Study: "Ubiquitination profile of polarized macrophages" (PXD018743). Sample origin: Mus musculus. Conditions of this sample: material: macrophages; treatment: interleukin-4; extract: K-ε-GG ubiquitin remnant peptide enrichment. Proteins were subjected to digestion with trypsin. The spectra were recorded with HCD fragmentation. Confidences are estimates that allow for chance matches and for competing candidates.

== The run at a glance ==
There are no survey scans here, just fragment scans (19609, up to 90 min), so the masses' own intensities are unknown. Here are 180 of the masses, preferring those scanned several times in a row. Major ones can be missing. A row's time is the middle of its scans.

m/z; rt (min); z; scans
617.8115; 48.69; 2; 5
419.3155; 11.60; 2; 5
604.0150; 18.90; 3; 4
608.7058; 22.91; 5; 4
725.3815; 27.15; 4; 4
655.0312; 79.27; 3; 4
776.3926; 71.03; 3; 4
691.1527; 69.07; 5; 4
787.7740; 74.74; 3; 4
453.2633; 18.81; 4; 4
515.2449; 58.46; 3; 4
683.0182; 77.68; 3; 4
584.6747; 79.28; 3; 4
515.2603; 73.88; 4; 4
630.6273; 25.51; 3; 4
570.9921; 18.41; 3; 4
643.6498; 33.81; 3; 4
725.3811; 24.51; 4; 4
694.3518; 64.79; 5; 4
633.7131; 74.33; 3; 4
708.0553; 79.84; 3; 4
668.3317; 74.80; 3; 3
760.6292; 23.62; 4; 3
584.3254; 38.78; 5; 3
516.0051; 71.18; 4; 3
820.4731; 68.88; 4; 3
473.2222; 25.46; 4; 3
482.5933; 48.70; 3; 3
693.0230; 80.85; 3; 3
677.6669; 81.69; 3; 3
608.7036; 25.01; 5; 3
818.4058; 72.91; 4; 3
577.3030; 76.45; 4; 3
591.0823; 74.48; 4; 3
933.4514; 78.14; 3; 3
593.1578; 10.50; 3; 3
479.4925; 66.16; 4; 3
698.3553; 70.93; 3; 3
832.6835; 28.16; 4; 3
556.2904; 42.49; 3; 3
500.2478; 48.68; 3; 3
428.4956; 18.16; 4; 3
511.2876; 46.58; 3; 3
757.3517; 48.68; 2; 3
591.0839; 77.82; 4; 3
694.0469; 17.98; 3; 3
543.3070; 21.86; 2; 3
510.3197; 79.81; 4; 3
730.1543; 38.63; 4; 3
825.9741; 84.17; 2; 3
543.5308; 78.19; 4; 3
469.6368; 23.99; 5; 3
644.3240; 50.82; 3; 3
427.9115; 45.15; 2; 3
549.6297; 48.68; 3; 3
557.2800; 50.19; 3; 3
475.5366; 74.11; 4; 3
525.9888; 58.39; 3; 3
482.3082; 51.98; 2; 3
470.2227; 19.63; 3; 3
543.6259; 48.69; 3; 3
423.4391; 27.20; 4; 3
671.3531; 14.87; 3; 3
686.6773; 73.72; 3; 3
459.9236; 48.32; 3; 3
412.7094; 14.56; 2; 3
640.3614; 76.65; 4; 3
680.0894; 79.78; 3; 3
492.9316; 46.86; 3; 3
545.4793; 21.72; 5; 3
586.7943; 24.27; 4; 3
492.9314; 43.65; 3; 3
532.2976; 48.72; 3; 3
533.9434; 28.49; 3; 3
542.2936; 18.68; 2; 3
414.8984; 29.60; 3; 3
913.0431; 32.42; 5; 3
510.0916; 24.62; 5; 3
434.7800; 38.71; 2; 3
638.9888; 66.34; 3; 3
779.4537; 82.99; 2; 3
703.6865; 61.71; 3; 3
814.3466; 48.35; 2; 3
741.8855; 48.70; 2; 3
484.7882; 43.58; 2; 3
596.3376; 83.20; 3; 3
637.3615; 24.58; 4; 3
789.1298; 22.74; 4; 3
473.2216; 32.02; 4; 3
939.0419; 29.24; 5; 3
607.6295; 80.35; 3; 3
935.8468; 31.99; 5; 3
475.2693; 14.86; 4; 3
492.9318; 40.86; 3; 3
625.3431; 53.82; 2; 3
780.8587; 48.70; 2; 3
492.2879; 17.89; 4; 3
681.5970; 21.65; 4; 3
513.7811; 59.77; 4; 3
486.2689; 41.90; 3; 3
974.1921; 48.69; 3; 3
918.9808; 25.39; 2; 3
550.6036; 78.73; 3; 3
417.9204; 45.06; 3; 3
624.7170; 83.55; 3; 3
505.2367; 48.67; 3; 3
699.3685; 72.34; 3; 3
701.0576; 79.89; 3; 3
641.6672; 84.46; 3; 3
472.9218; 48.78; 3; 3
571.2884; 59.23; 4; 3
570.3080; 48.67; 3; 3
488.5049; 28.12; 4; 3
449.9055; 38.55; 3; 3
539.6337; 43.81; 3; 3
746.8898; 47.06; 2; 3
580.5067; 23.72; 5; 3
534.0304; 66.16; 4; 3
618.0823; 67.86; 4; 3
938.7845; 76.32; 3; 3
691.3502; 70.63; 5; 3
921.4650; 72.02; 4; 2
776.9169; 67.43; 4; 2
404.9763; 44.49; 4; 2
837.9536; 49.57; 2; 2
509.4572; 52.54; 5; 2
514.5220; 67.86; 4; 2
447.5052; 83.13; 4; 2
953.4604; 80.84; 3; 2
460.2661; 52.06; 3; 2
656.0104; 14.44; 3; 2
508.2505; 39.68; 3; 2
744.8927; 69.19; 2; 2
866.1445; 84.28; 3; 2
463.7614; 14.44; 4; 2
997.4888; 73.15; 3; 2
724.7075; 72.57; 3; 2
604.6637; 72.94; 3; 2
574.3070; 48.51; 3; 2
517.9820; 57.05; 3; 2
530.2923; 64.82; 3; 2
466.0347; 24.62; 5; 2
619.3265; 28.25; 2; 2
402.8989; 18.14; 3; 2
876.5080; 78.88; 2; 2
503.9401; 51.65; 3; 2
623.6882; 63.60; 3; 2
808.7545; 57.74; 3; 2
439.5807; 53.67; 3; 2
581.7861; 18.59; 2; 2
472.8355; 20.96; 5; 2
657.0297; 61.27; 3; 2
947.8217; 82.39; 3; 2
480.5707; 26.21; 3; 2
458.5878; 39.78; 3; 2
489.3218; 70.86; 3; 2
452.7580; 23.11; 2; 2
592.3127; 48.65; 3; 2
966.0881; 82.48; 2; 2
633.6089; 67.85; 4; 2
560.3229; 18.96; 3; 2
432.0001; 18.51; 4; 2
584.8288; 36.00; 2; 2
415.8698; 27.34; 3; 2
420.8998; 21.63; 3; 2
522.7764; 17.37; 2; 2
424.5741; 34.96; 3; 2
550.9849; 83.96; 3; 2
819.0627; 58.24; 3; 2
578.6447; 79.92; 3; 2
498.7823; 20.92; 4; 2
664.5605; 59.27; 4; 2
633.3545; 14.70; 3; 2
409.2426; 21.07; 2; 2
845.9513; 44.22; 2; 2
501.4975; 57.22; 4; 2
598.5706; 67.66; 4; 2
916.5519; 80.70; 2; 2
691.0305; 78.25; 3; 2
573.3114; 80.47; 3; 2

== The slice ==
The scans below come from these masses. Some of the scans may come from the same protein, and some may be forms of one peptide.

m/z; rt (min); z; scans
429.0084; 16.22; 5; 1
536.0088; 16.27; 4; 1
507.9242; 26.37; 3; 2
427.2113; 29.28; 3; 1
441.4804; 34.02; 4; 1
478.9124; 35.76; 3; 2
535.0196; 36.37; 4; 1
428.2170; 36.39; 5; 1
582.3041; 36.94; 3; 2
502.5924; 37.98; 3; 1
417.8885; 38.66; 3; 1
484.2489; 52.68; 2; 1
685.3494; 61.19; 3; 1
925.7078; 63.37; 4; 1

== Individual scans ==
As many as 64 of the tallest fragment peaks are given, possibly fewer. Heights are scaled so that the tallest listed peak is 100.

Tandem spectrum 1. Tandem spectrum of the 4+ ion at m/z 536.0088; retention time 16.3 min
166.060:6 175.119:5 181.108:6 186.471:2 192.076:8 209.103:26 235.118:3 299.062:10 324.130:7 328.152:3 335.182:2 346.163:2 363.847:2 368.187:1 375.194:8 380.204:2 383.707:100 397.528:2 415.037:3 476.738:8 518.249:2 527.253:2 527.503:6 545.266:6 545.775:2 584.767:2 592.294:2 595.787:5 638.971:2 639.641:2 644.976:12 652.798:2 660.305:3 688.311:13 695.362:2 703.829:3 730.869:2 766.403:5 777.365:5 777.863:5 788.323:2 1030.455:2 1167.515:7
Fragment matches: 175.119 y1 +R | 335.182 y5²⁺ | 766.403 y6 +P | 383.707 y6²⁺ | 476.738 y8²⁺ +AD | 545.266 y9²⁺ +H | 363.847 y9³⁺ | 595.787 y10²⁺ +T | 397.528 y10³⁺ | 660.305 y11²⁺ +E | 703.829 y12²⁺ +S | 777.365 y13²⁺ +F | 644.976 y15³⁺ +HK[GG] | 518.249 y16⁴⁺ +H | 209.103 b2 +AH | 346.163 b3 +H | 368.187 b5²⁺ +K[GG]F | 688.311 b11²⁺ | 375.194 y6-NH3²⁺ | 328.152 b3-H2O | 181.108 a2 | 235.118 internal PH | 324.130 internal HAD | 380.204 internal HK[GG] | 592.294 internal PHNSR | 777.863 y13²⁺ iso1
Best match: AHHK[GG]FSETHADPHNSRR - 0.99
Protein: Stearoyl-CoA desaturase 2 (Scd2, P13011) (or a close relative)

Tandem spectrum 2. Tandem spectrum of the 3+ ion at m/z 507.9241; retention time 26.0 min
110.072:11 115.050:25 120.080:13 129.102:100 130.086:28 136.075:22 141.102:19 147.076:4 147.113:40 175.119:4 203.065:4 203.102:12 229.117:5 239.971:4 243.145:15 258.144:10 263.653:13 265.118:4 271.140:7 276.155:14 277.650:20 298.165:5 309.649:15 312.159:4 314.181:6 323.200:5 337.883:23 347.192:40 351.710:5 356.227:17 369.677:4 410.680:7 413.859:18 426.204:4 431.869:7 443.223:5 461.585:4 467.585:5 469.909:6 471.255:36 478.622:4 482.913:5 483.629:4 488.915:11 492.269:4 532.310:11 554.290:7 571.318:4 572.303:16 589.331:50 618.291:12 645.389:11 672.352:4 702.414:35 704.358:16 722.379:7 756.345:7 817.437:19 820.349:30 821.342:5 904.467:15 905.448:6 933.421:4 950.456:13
Fragment matches: 147.113 y1 +K | 276.155 y2 +E | 347.192 y3 +A | 589.331 y4 +K[GG] | 702.414 y5 +L | 351.710 y5²⁺ | 817.437 y6 +D | 904.467 y7 +S | 704.358 y11²⁺ | 469.909 y11³⁺ | 488.915 y12³⁺ +G | 115.050 b2 +GG | 243.145 b3 +K | 356.227 b4 +L | 471.255 b5 +D | 618.291 b6 +M[Oxidation] | 309.649 b6²⁺ | 820.349 b8 +SD | 410.680 b8²⁺ | 129.102 y1-H2O | 130.086 y1-NH3 | 258.144 y2-H2O | 571.318 y4-H2O | 572.303 y4-NH3 | 554.290 b6-CH4SO | 203.065 internal SD | 229.117 internal LD | 314.181 internal K[GG]A | 443.223 internal K[GG]AE
Best match: GGKLDM[Oxidation]SDLK[GG]AEK - 0.99
Protein: Stearoyl-CoA desaturase 2 (Scd2, P13011) (or a close relative)

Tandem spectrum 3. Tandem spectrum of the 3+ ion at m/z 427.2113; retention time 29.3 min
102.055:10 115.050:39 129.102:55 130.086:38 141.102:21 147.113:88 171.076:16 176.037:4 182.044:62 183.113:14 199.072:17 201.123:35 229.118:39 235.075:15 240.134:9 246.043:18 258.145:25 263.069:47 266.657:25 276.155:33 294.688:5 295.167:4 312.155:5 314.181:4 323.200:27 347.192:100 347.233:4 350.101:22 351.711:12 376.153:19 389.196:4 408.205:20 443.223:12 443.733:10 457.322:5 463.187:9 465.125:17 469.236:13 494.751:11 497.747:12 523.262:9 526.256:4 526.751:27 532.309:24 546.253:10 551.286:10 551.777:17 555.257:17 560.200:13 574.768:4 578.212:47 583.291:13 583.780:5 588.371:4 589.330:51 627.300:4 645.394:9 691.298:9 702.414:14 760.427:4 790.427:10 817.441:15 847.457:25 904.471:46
Against scan 2, the neutral mass is about 242.14 Da lighter. Shared peaks include scan 2's y1, y2, y3, y4, y5, y5²⁺, y6 and y7. Moved by the same mass: scan 2's b5 to 229.118 (b2 here), b6 to 376.153 (b3 here), b8 to 578.212 (b5 here).
Fragment matches: 147.113 y1 +K | 276.155 y2 +E | 347.192 y3 +A | 589.330 y4 +K[GG] | 295.167 y4²⁺ | 702.414 y5 +L | 351.711 y5²⁺ | 817.441 y6 +D | 904.471 y7 +S | 526.256 y8²⁺ +M[Oxidation] | 229.118 b2 +LD | 376.153 b3 +M[Oxidation] | 463.187 b4 +S | 578.212 b5 +D | 691.298 b6 +L | 129.102 y1-H2O | 130.086 y1-NH3 | 258.145 y2-H2O | 443.733 y7-H2O²⁺ | 574.768 y9-H2O²⁺ | 312.155 b3-CH4SO | 560.200 b5-H2O | 627.300 b6-CH4SO | 201.123 a2 | 235.075 internal M[Oxidation]S | 263.069 internal DM[Oxidation] | 314.181 internal K[GG]A | 350.101 internal DM[Oxidation]S | 443.223 internal K[GG]AE | 465.125 internal DM[Oxidation]SD | 102.055 imm(E)
Best match: LDM[Oxidation]SDLK[GG]AEK - 0.99
Protein: Stearoyl-CoA desaturase 2 (Scd2, P13011) (or a close relative)

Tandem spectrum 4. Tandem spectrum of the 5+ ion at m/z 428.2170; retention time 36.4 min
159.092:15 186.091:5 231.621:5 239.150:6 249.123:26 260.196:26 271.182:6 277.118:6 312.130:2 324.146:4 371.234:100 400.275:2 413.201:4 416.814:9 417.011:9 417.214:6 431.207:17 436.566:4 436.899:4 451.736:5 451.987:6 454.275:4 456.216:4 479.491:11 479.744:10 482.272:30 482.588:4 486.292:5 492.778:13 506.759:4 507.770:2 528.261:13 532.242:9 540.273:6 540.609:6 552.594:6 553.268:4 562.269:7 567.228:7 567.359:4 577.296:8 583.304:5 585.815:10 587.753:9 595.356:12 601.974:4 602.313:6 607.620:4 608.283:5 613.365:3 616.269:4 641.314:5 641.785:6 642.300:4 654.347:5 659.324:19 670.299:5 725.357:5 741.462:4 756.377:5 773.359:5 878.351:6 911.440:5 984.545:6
Fragment matches: 260.196 y2 +LK | 486.292 y4 +PE | 741.462 y6 +VR | 371.234 y6²⁺ | 984.545 y9 +GAD | 492.778 y9²⁺ | 585.815 y10²⁺ +W | 654.347 y11²⁺ +H | 436.566 y11³⁺ | 540.273 y14³⁺ +SSH | 277.118 b2 +FE | 249.123 a2 | 312.130 internal SSH | 324.146 internal HW | 482.272 internal VRPE | 159.092 imm(W) | 436.899 y11³⁺ iso1 | 540.609 y14³⁺ iso1
Best match: FEK[GG]SSHHWGADVRPELK - 0.99
Protein: Stearoyl-CoA desaturase 2 (Scd2, P13011)

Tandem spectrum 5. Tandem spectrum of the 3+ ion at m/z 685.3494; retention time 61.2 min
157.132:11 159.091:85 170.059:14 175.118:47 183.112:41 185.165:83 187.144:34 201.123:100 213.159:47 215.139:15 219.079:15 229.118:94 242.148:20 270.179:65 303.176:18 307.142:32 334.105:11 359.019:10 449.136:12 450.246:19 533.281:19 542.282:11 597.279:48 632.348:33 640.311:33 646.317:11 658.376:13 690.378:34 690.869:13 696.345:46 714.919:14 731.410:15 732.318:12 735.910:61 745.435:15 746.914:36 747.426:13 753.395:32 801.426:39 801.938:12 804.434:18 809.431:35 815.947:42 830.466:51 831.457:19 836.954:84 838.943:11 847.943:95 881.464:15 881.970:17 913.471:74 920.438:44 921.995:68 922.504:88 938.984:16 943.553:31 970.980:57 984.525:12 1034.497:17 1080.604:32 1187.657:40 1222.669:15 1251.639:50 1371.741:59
Fragment matches: 175.118 y1 +R | 303.176 y2 +Q | 450.246 y3 +F | 597.279 y4 +M[Oxidation] | 696.345 y5 +V | 809.431 y6 +L | 1251.639 y9 +AEK[GG] | 690.378 y10²⁺ +K | 746.914 y11²⁺ +L | 804.434 y12²⁺ +D | 847.943 y13²⁺ +S | 913.471 y14²⁺ +M | 970.980 y15²⁺ +D | 229.118 b2 +LD | 533.281 y4-CH4SO | 632.348 y5-CH4SO | 745.435 y6-CH4SO | 1187.657 y9-CH4SO | 658.376 y10-CH4SO²⁺ | 714.919 y11-CH4SO²⁺ | 815.947 y13-CH4SO²⁺ | 838.943 y13-H2O²⁺ | 881.464 y14-CH4SO²⁺ | 938.984 y15-CH4SO²⁺ | 201.123 a2 | 334.105 internal DMS | 881.970 y14-CH4SO²⁺ iso1
Best match: LDMSDLKAEK[GG]LVM[Oxidation]FQR - 0.95
Protein: Stearoyl-CoA desaturase 2 (Scd2, P13011) (or a close relative)

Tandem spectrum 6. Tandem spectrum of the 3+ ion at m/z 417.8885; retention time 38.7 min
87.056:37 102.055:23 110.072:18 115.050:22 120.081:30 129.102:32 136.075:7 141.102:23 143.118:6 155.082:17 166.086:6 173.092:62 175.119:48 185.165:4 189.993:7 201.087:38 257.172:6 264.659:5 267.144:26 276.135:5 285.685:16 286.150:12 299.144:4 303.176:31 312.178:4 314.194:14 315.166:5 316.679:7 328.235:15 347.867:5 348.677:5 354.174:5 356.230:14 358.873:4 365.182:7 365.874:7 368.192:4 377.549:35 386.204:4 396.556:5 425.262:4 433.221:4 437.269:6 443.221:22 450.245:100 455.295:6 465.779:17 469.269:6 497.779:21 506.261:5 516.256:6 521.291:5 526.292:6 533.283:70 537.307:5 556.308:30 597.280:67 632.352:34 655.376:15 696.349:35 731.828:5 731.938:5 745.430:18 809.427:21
Against scan 5, the neutral mass is about 802.38 Da lighter. Recurring here: scan 5's y1, y2, y3, y4, y5 and y6.
Fragment matches: 175.119 y1 +R | 303.176 y2 +Q | 450.245 y3 +F | 597.280 y4 +M[Oxidation] | 299.144 y4²⁺ | 696.349 y5 +V | 348.677 y5²⁺ | 809.427 y6 +L | 526.292 y7²⁺ +K[GG] | 201.087 b2 +AE | 443.221 b3 +K[GG] | 556.308 b4 +L | 655.376 b5 +V | 286.150 y2-NH3 | 433.221 y3-NH3 | 533.283 y4-CH4SO | 267.144 y4-CH4SO²⁺ | 632.352 y5-CH4SO | 316.679 y5-CH4SO²⁺ | 745.430 y6-CH4SO | 173.092 a2 | 396.556 precursor-CH4SO³⁺ | 276.135 internal FQ | 328.235 internal K[GG]L-CO | 356.230 internal K[GG]L | 455.295 internal K[GG]LV | 102.055 imm(E) | 120.081 imm(F)
Best match: AEK[GG]LVM[Oxidation]FQR - 0.99
Protein: Stearoyl-CoA desaturase 2 (Scd2, P13011) (or a close relative)

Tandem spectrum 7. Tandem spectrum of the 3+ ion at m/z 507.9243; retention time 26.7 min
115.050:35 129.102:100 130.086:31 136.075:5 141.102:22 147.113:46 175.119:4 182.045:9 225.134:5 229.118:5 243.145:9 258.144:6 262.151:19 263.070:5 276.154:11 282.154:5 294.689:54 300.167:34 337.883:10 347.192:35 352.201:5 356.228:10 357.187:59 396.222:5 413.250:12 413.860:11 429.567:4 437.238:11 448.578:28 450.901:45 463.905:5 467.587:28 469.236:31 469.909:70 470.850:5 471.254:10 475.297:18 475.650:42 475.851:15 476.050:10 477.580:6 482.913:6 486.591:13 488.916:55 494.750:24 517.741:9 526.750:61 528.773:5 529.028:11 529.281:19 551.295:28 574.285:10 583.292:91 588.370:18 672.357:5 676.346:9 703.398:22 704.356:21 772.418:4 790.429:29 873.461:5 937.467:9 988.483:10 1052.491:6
Same precursor as scan 2. A modification may sit on another residue here, which would move the fragments between the two sites. The peaks in common include that scan's b2, y1, y2, y3, y11²⁺, y11³⁺ and y12³⁺.
Fragment matches: 147.113 y1 +K | 276.154 y2 +E | 347.192 y3 +A | 588.370 y5 +LK | 294.689 y5²⁺ | 703.398 y6 +D | 352.201 y6²⁺ | 790.429 y7 +S | 937.467 y8 +M[Oxidation] | 469.236 y8²⁺ | 1052.491 y9 +D | 526.750 y9²⁺ | 583.292 y10²⁺ +L | 704.356 y11²⁺ +K[GG] | 469.909 y11³⁺ | 488.916 y12³⁺ +G | 115.050 b2 +GG | 357.187 b3 +K[GG] | 129.102 y1-H2O | 130.086 y1-NH3 | 258.144 y2-H2O | 772.418 y7-H2O | 873.461 y8-CH4SO | 437.238 y8-CH4SO²⁺ | 494.750 y9-CH4SO²⁺ | 517.741 y9-H2O²⁺ | 551.295 y10-CH4SO²⁺ | 574.285 y10-H2O²⁺ | 672.357 y11-CH4SO²⁺ | 486.591 precursor-CH4SO³⁺ | 229.118 internal LD | 263.070 internal DM[Oxidation] | 300.167 internal GK[GG] | 356.228 internal K[GG]L | 413.250 internal GK[GG]L | 471.254 internal K[GG]LD
Best match: GGK[GG]LDM[Oxidation]SDLKAEK - 0.99
Protein: Stearoyl-CoA desaturase 2 (Scd2, P13011) (or a close relative)

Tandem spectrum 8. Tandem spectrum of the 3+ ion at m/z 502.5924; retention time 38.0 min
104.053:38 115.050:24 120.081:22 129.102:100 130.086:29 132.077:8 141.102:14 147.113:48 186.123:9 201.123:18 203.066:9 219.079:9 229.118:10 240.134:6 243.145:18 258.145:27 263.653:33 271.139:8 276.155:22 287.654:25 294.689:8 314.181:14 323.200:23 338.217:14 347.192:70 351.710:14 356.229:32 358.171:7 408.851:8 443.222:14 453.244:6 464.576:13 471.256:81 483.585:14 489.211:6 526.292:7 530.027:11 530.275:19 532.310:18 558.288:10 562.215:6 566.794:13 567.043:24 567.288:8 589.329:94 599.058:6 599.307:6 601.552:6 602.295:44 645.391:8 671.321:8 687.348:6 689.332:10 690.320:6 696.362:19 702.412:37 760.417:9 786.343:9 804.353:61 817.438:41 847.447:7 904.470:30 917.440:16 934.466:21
Against scan 2, this peptide measures about 16.00 Da lighter. Recurring here: scan 2's y1, y2, y3, y4, y5, y5²⁺, y6 and y7. Shifted by that mass, divided by the ion's charge: scan 2's b6 to 602.295, b8 to 804.353, y11²⁺ to 696.362, y11³⁺ to 464.576, y12³⁺ to 483.585.
Fragment matches: 147.113 y1 +K | 276.155 y2 +E | 347.192 y3 +A | 589.329 y4 +K[GG] | 702.412 y5 +L | 351.710 y5²⁺ | 817.438 y6 +D | 904.470 y7 +S | 696.362 y11²⁺ | 464.576 y11³⁺ | 483.585 y12³⁺ +G | 115.050 b2 +GG | 243.145 b3 +K | 356.229 b4 +L | 471.256 b5 +D | 602.295 b6 +M | 689.332 b7 +S | 804.353 b8 +D | 917.440 b9 +L | 129.102 y1-H2O | 130.086 y1-NH3 | 258.145 y2-H2O | 338.217 b4-H2O | 453.244 b5-H2O | 671.321 b7-H2O | 786.343 b8-H2O | 186.123 internal GK | 201.123 internal LD-CO | 203.066 internal SD | 219.079 internal MS | 229.118 internal LD | 314.181 internal K[GG]A | 443.222 internal K[GG]AE | 558.288 internal SDLK[GG] | 104.053 imm(M)
Best match: GGKLDMSDLK[GG]AEK - 0.99
Protein: Stearoyl-CoA desaturase 2 (Scd2, P13011) (or a close relative)

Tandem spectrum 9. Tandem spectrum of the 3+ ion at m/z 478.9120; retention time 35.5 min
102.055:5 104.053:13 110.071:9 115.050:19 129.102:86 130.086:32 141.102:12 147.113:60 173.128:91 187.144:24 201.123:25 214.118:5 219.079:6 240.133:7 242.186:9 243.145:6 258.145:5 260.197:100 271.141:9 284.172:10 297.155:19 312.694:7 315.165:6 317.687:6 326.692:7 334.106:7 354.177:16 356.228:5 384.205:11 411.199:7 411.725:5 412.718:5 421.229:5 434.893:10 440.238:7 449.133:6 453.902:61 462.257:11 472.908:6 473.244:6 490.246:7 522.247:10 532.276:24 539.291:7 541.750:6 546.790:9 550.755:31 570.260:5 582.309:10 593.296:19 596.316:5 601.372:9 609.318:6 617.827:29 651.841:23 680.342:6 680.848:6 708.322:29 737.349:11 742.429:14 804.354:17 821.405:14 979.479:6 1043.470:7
Fragment matches: 147.113 y1 +K | 260.197 y2 +L | 462.257 y4 +SD | 593.296 y5 +M | 297.155 y5²⁺ | 708.322 y6 +D | 821.405 y7 +L | 532.276 y8²⁺ +K[GG] | 258.145 b2 +EK | 315.165 b3 +G | 129.102 y1-H2O | 130.086 y1-NH3 | 242.186 y2-H2O | 240.133 b2-H2O | 354.177 b4-H2O | 596.316 b5-H2O | 412.718 b7-H2O²⁺ | 1043.470 b9-NH3 | 522.247 b9-NH3²⁺ | 102.055 a1 | 472.908 precursor-H2O³⁺ | 243.145 internal KGG | 334.106 internal DMS | 449.133 internal DMSD | 104.053 imm(M) | 473.244 precursor-H2O³⁺ iso1
Best match: EKGGK[GG]LDMSDLK - 0.95
Protein: Stearoyl-CoA desaturase 2 (Scd2, P13011) (or a close relative)

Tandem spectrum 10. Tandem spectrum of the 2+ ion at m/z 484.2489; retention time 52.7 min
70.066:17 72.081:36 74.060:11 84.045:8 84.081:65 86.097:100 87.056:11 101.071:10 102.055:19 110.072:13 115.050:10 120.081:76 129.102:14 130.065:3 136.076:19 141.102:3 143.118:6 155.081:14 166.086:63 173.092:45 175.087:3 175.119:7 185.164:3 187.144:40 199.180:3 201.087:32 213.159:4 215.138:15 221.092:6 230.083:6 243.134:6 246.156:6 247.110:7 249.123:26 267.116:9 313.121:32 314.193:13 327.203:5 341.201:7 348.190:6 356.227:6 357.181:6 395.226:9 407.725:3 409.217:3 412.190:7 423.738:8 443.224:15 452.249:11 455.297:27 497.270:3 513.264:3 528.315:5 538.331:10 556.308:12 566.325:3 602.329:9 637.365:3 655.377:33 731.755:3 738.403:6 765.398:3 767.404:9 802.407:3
Compared with scan 6, the neutral mass is about 284.16 Da lighter. The peaks in common include that scan's b2, b3, b4 and b5. Moved by the same mass: scan 6's y3 to 166.086 (y1 here), y4 to 313.121 (y2 here), y5 to 412.190 (y3 here).
Fragment matches: 166.086 y1 +F | 313.121 y2 +M[Oxidation] | 412.190 y3 +V | 767.404 y5 +K[GG]L | 201.087 b2 +AE | 443.224 b3 +K[GG] | 556.308 b4 +L | 655.377 b5 +V | 802.407 b6 +M[Oxidation] | 249.123 y2-CH4SO | 348.190 y3-CH4SO | 637.365 b5-H2O | 173.092 a2 | 528.315 a4 | 452.249 precursor-CH4SO²⁺ | 185.164 internal LV-CO | 213.159 internal LV | 247.110 internal VM[Oxidation] | 356.227 internal K[GG]L | 455.297 internal K[GG]LV | 602.329 internal K[GG]LVM[Oxidation] | 72.081 imm(V) | 84.045 imm(E-H2O) | 86.097 imm(L/I) | 102.055 imm(E) | 120.081 imm(F)
Best match: AEK[GG]LVM[Oxidation]F - 0.98
Protein: Stearoyl-CoA desaturase 2 (Scd2, P13011) (or a close relative)

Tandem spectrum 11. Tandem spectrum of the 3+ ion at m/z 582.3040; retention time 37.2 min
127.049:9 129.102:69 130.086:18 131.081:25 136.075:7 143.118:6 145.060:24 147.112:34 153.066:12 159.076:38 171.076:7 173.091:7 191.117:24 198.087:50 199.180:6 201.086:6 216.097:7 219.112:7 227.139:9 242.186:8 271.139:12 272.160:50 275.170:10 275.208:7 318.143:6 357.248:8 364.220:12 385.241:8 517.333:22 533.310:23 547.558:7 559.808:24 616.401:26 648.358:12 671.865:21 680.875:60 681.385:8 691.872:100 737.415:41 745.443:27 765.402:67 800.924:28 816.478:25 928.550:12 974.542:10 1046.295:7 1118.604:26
Fragment matches: 147.112 y1 +K | 275.170 y2 +Q | 928.550 y7 | 533.310 y8²⁺ +H | 648.358 y10²⁺ +TE | 691.872 y11²⁺ +S | 765.402 y12²⁺ +F | 800.924 y13²⁺ +A | 145.060 b2 +GS | 216.097 b3 +A | 129.102 y1-H2O | 130.086 y1-NH3 | 127.049 b2-H2O | 198.087 b3-H2O
Best match: GSAFSTEHGK[GG]LQLQK - 0.99
Protein: UV radiation resistance-associated protein (Uvrag, Q8K245)

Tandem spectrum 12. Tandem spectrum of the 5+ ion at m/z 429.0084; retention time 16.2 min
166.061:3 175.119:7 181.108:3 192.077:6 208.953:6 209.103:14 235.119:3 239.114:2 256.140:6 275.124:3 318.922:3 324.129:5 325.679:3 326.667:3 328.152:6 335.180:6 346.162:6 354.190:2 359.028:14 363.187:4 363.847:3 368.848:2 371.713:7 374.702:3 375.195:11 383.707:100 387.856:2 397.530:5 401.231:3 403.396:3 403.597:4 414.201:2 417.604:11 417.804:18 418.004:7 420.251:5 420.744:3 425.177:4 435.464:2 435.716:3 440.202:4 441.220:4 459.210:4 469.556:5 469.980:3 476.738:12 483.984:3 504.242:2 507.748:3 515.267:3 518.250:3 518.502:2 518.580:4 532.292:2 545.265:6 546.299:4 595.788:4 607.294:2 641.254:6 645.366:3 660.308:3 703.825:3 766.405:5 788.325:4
The same neutral mass as scan 1, at another charge and at about the same time. Shared peaks include that scan's y6²⁺, y8²⁺, y9²⁺, y9³⁺, y10²⁺, y10³⁺, y11²⁺ and y12²⁺.
Fragment matches: 175.119 y1 +R | 532.292 y4 +NSR | 335.180 y5²⁺ +H | 766.405 y6 +P | 383.707 y6²⁺ | 256.140 y6³⁺ | 441.220 y7²⁺ +D | 476.738 y8²⁺ +A | 545.265 y9²⁺ +H | 363.847 y9³⁺ | 595.788 y10²⁺ +T | 397.530 y10³⁺ | 660.308 y11²⁺ +E | 703.825 y12²⁺ +S | 469.556 y12³⁺ | 518.580 y13³⁺ +F | 209.103 b2 +AH | 346.162 b3 +H | 459.210 b11³⁺ | 515.267 y4-NH3 | 326.667 y5-NH3²⁺ | 374.702 y6-H2O²⁺ | 375.195 y6-NH3²⁺ | 328.152 b3-H2O | 181.108 a2 | 235.119 internal PH | 239.114 internal TH | 275.124 internal HH | 324.129 internal HAD | 425.177 internal THAD
Best match: AHHK[GG]FSETHADPHNSRR - 0.99
Protein: Stearoyl-CoA desaturase 2 (Scd2, P13011) (or a close relative)

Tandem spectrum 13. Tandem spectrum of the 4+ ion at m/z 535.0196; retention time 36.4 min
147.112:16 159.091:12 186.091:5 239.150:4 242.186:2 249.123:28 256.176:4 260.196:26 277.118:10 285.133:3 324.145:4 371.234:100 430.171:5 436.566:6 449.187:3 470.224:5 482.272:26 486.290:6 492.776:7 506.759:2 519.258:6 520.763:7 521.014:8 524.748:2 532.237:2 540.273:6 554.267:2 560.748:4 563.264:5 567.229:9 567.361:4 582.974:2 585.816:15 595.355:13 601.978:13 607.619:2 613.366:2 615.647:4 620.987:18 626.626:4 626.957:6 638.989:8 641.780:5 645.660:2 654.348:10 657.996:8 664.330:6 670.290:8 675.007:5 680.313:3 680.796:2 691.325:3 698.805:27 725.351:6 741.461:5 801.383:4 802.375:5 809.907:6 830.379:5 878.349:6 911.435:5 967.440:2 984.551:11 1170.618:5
Same neutral mass as scan 4, in a different charge state and at about the same time. The peaks in common include that scan's y6, y6²⁺, y9, y9²⁺, y10²⁺, y11²⁺, y11³⁺ and y14³⁺.
Fragment matches: 147.112 y1 +K | 260.196 y2 +L | 486.290 y4 +PE | 741.461 y6 +VR | 371.234 y6²⁺ | 984.551 y9 +GAD | 492.776 y9²⁺ | 1170.618 y10 +W | 585.816 y10²⁺ | 654.348 y11²⁺ +H | 436.566 y11³⁺ | 809.907 y14²⁺ +SSH | 540.273 y14³⁺ | 620.987 y15³⁺ +K[GG] | 277.118 b2 +FE | 519.258 b3 +K[GG] | 830.379 b6 +SSH | 967.440 b7 +H | 698.805 b11²⁺ | 626.626 b15³⁺ | 242.186 y2-H2O | 249.123 a2 | 256.176 internal VR | 324.145 internal HW | 430.171 internal WGAD | 449.187 internal SSHH | 482.272 internal VRPE | 554.267 internal K[GG]SSH | 159.091 imm(W) | 626.957 b15³⁺ iso1
Best match: FEK[GG]SSHHWGADVRPELK - 0.99
Protein: Stearoyl-CoA desaturase 2 (Scd2, P13011)

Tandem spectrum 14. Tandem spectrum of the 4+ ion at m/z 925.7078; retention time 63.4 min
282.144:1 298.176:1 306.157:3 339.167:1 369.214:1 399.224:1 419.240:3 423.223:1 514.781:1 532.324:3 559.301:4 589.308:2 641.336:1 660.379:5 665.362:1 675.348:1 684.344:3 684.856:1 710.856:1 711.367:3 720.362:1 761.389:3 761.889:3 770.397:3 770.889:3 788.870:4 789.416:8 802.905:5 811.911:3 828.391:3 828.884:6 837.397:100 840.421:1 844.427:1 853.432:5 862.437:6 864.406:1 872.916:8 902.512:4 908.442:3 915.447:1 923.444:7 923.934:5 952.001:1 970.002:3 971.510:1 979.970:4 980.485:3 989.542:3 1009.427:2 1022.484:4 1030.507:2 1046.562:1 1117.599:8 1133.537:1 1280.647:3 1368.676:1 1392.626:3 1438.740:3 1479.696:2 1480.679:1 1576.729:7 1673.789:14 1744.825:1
Fragment matches: 423.223 y3 +FEK | 665.362 y4 +K[GG] | 908.442 y7 +GGE | 1022.484 y8 +N | 1392.626 y12 | 1479.696 y13 +S | 1576.729 y14 +P | 788.870 y14²⁺ | 1673.789 y15 +P | 837.397 y15²⁺ | 1744.825 y16 +A | 872.916 y16²⁺ | 923.444 y17²⁺ +T | 979.970 y18²⁺ +I | 1030.507 y19²⁺ +T | 306.157 b3 +PAH | 419.240 b4 +I | 532.324 b5 +L | 660.379 b6 +Q | 789.416 b7 +E | 902.512 b8 +I | 989.542 b9 +S | 1046.562 b10 +G | 1117.599 b11 +A | 559.301 b11²⁺ | 1280.647 b12 +Y | 684.344 b13²⁺ +S | 1438.740 b14 +A | 770.397 b15²⁺ +T | 1133.537 y9-NH3 | 828.391 y15-H2O²⁺ | 828.884 y15-NH3²⁺ | 864.406 y16-NH3²⁺ | 514.781 b10-H2O²⁺ | 675.348 b13-H2O²⁺ | 710.856 b14-H2O²⁺ | 711.367 b14-NH3²⁺ | 761.389 b15-H2O²⁺ | 761.889 b15-NH3²⁺ | 811.911 b16-H2O²⁺ | 862.437 b17-H2O²⁺ | 970.002 b19-NH3²⁺ | 282.144 internal PPS | 339.167 internal PPSG
Best match: PAHILQEISGAYSATTTITAPPSGGQQNGGEK[GG]FEK - 0.99
Protein: Stearoyl-CoA desaturase 2 (Scd2, P13011)

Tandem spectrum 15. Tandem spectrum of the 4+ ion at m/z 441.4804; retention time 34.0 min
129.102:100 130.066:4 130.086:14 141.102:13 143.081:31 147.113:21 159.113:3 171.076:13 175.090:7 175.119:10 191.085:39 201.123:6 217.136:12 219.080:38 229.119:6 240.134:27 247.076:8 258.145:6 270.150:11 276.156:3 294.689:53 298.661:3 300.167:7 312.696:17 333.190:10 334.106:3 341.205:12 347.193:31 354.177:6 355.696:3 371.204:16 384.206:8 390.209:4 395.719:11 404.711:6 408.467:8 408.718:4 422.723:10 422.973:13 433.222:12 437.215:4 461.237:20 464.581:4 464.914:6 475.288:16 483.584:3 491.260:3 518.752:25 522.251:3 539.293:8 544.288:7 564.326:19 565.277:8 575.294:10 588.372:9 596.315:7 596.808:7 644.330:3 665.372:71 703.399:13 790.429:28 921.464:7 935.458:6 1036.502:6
Against scan 8, the neutral mass is about 257.14 Da heavier. Shared peaks include that scan's y1, y2, y3, y11³⁺ and y12³⁺.
Fragment matches: 147.113 y1 +K | 276.156 y2 +E | 347.193 y3 +A | 475.288 y4 +K | 588.372 y5 +L | 294.689 y5²⁺ | 703.399 y6 +D | 790.429 y7 +S | 395.719 y7²⁺ | 921.464 y8 +M | 461.237 y8²⁺ | 1036.502 y9 +D | 518.752 y9²⁺ | 575.294 y10²⁺ +L | 464.581 y11³⁺ +K[GG] | 483.584 y12³⁺ +G | 258.145 b2 +EK | 354.177 b9³⁺ | 129.102 y1-H2O | 130.086 y1-NH3 | 130.066 y2-NH3²⁺ | 240.134 b2-H2O | 596.315 b5-H2O | 298.661 b5-H2O²⁺ | 355.696 b6-NH3²⁺ | 522.251 b9-NH3²⁺ | 334.106 internal DMS | 464.914 y11³⁺ iso1
Best match: EKGGK[GG]LDMSDLKAEK - 0.65; EK[GG]GGKLDMSDLKAEK - 0.35
Localization is not certain.
Protein: Stearoyl-CoA desaturase 2 (Scd2, P13011) (or a close relative)

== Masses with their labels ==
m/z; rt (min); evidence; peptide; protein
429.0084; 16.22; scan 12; AHHK[GG]FSETHADPHNSRR; Scd2 (or a close relative)
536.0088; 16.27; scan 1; AHHK[GG]FSETHADPHNSRR; Scd2 (or a close relative)
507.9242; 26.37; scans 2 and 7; GGKLDM[Oxidation]SDLK[GG]AEK; Scd2 (or a close relative)
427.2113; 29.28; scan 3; LDM[Oxidation]SDLK[GG]AEK; Scd2 (or a close relative)
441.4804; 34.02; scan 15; EKGGK[GG]LDMSDLKAEK (site uncertain); Scd2 (or a close relative)
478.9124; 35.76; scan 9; EKGGK[GG]LDMSDLK; Scd2 (or a close relative)
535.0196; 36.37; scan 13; FEK[GG]SSHHWGADVRPELK; Scd2
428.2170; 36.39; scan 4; FEK[GG]SSHHWGADVRPELK; Scd2
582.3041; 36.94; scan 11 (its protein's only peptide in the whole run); GSAFSTEHGK[GG]LQLQK; Uvrag (rests on one peptide)
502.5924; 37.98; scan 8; GGKLDMSDLK[GG]AEK; Scd2 (or a close relative)
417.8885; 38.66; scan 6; AEK[GG]LVM[Oxidation]FQR; Scd2 (or a close relative)
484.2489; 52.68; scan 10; AEK[GG]LVM[Oxidation]F; Scd2 (or a close relative)
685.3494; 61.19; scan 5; LDMSDLKAEK[GG]LVM[Oxidation]FQR; Scd2 (or a close relative)
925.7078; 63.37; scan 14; PAHILQEISGAYSATTTITAPPSGGQQNGGEK[GG]FEK; Scd2

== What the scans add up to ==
- Scans 1, 2, 3, 4, 5, 6, 7, 8, 9, 10, 12, 13, 14 and 15: 10 peptides of Stearoyl-CoA desaturase 2 (Scd2, P13011). These scans cover residues 2-50, 158-174 and 194-214 of its 358 residues. 8 of the peptides could also come from a close relative.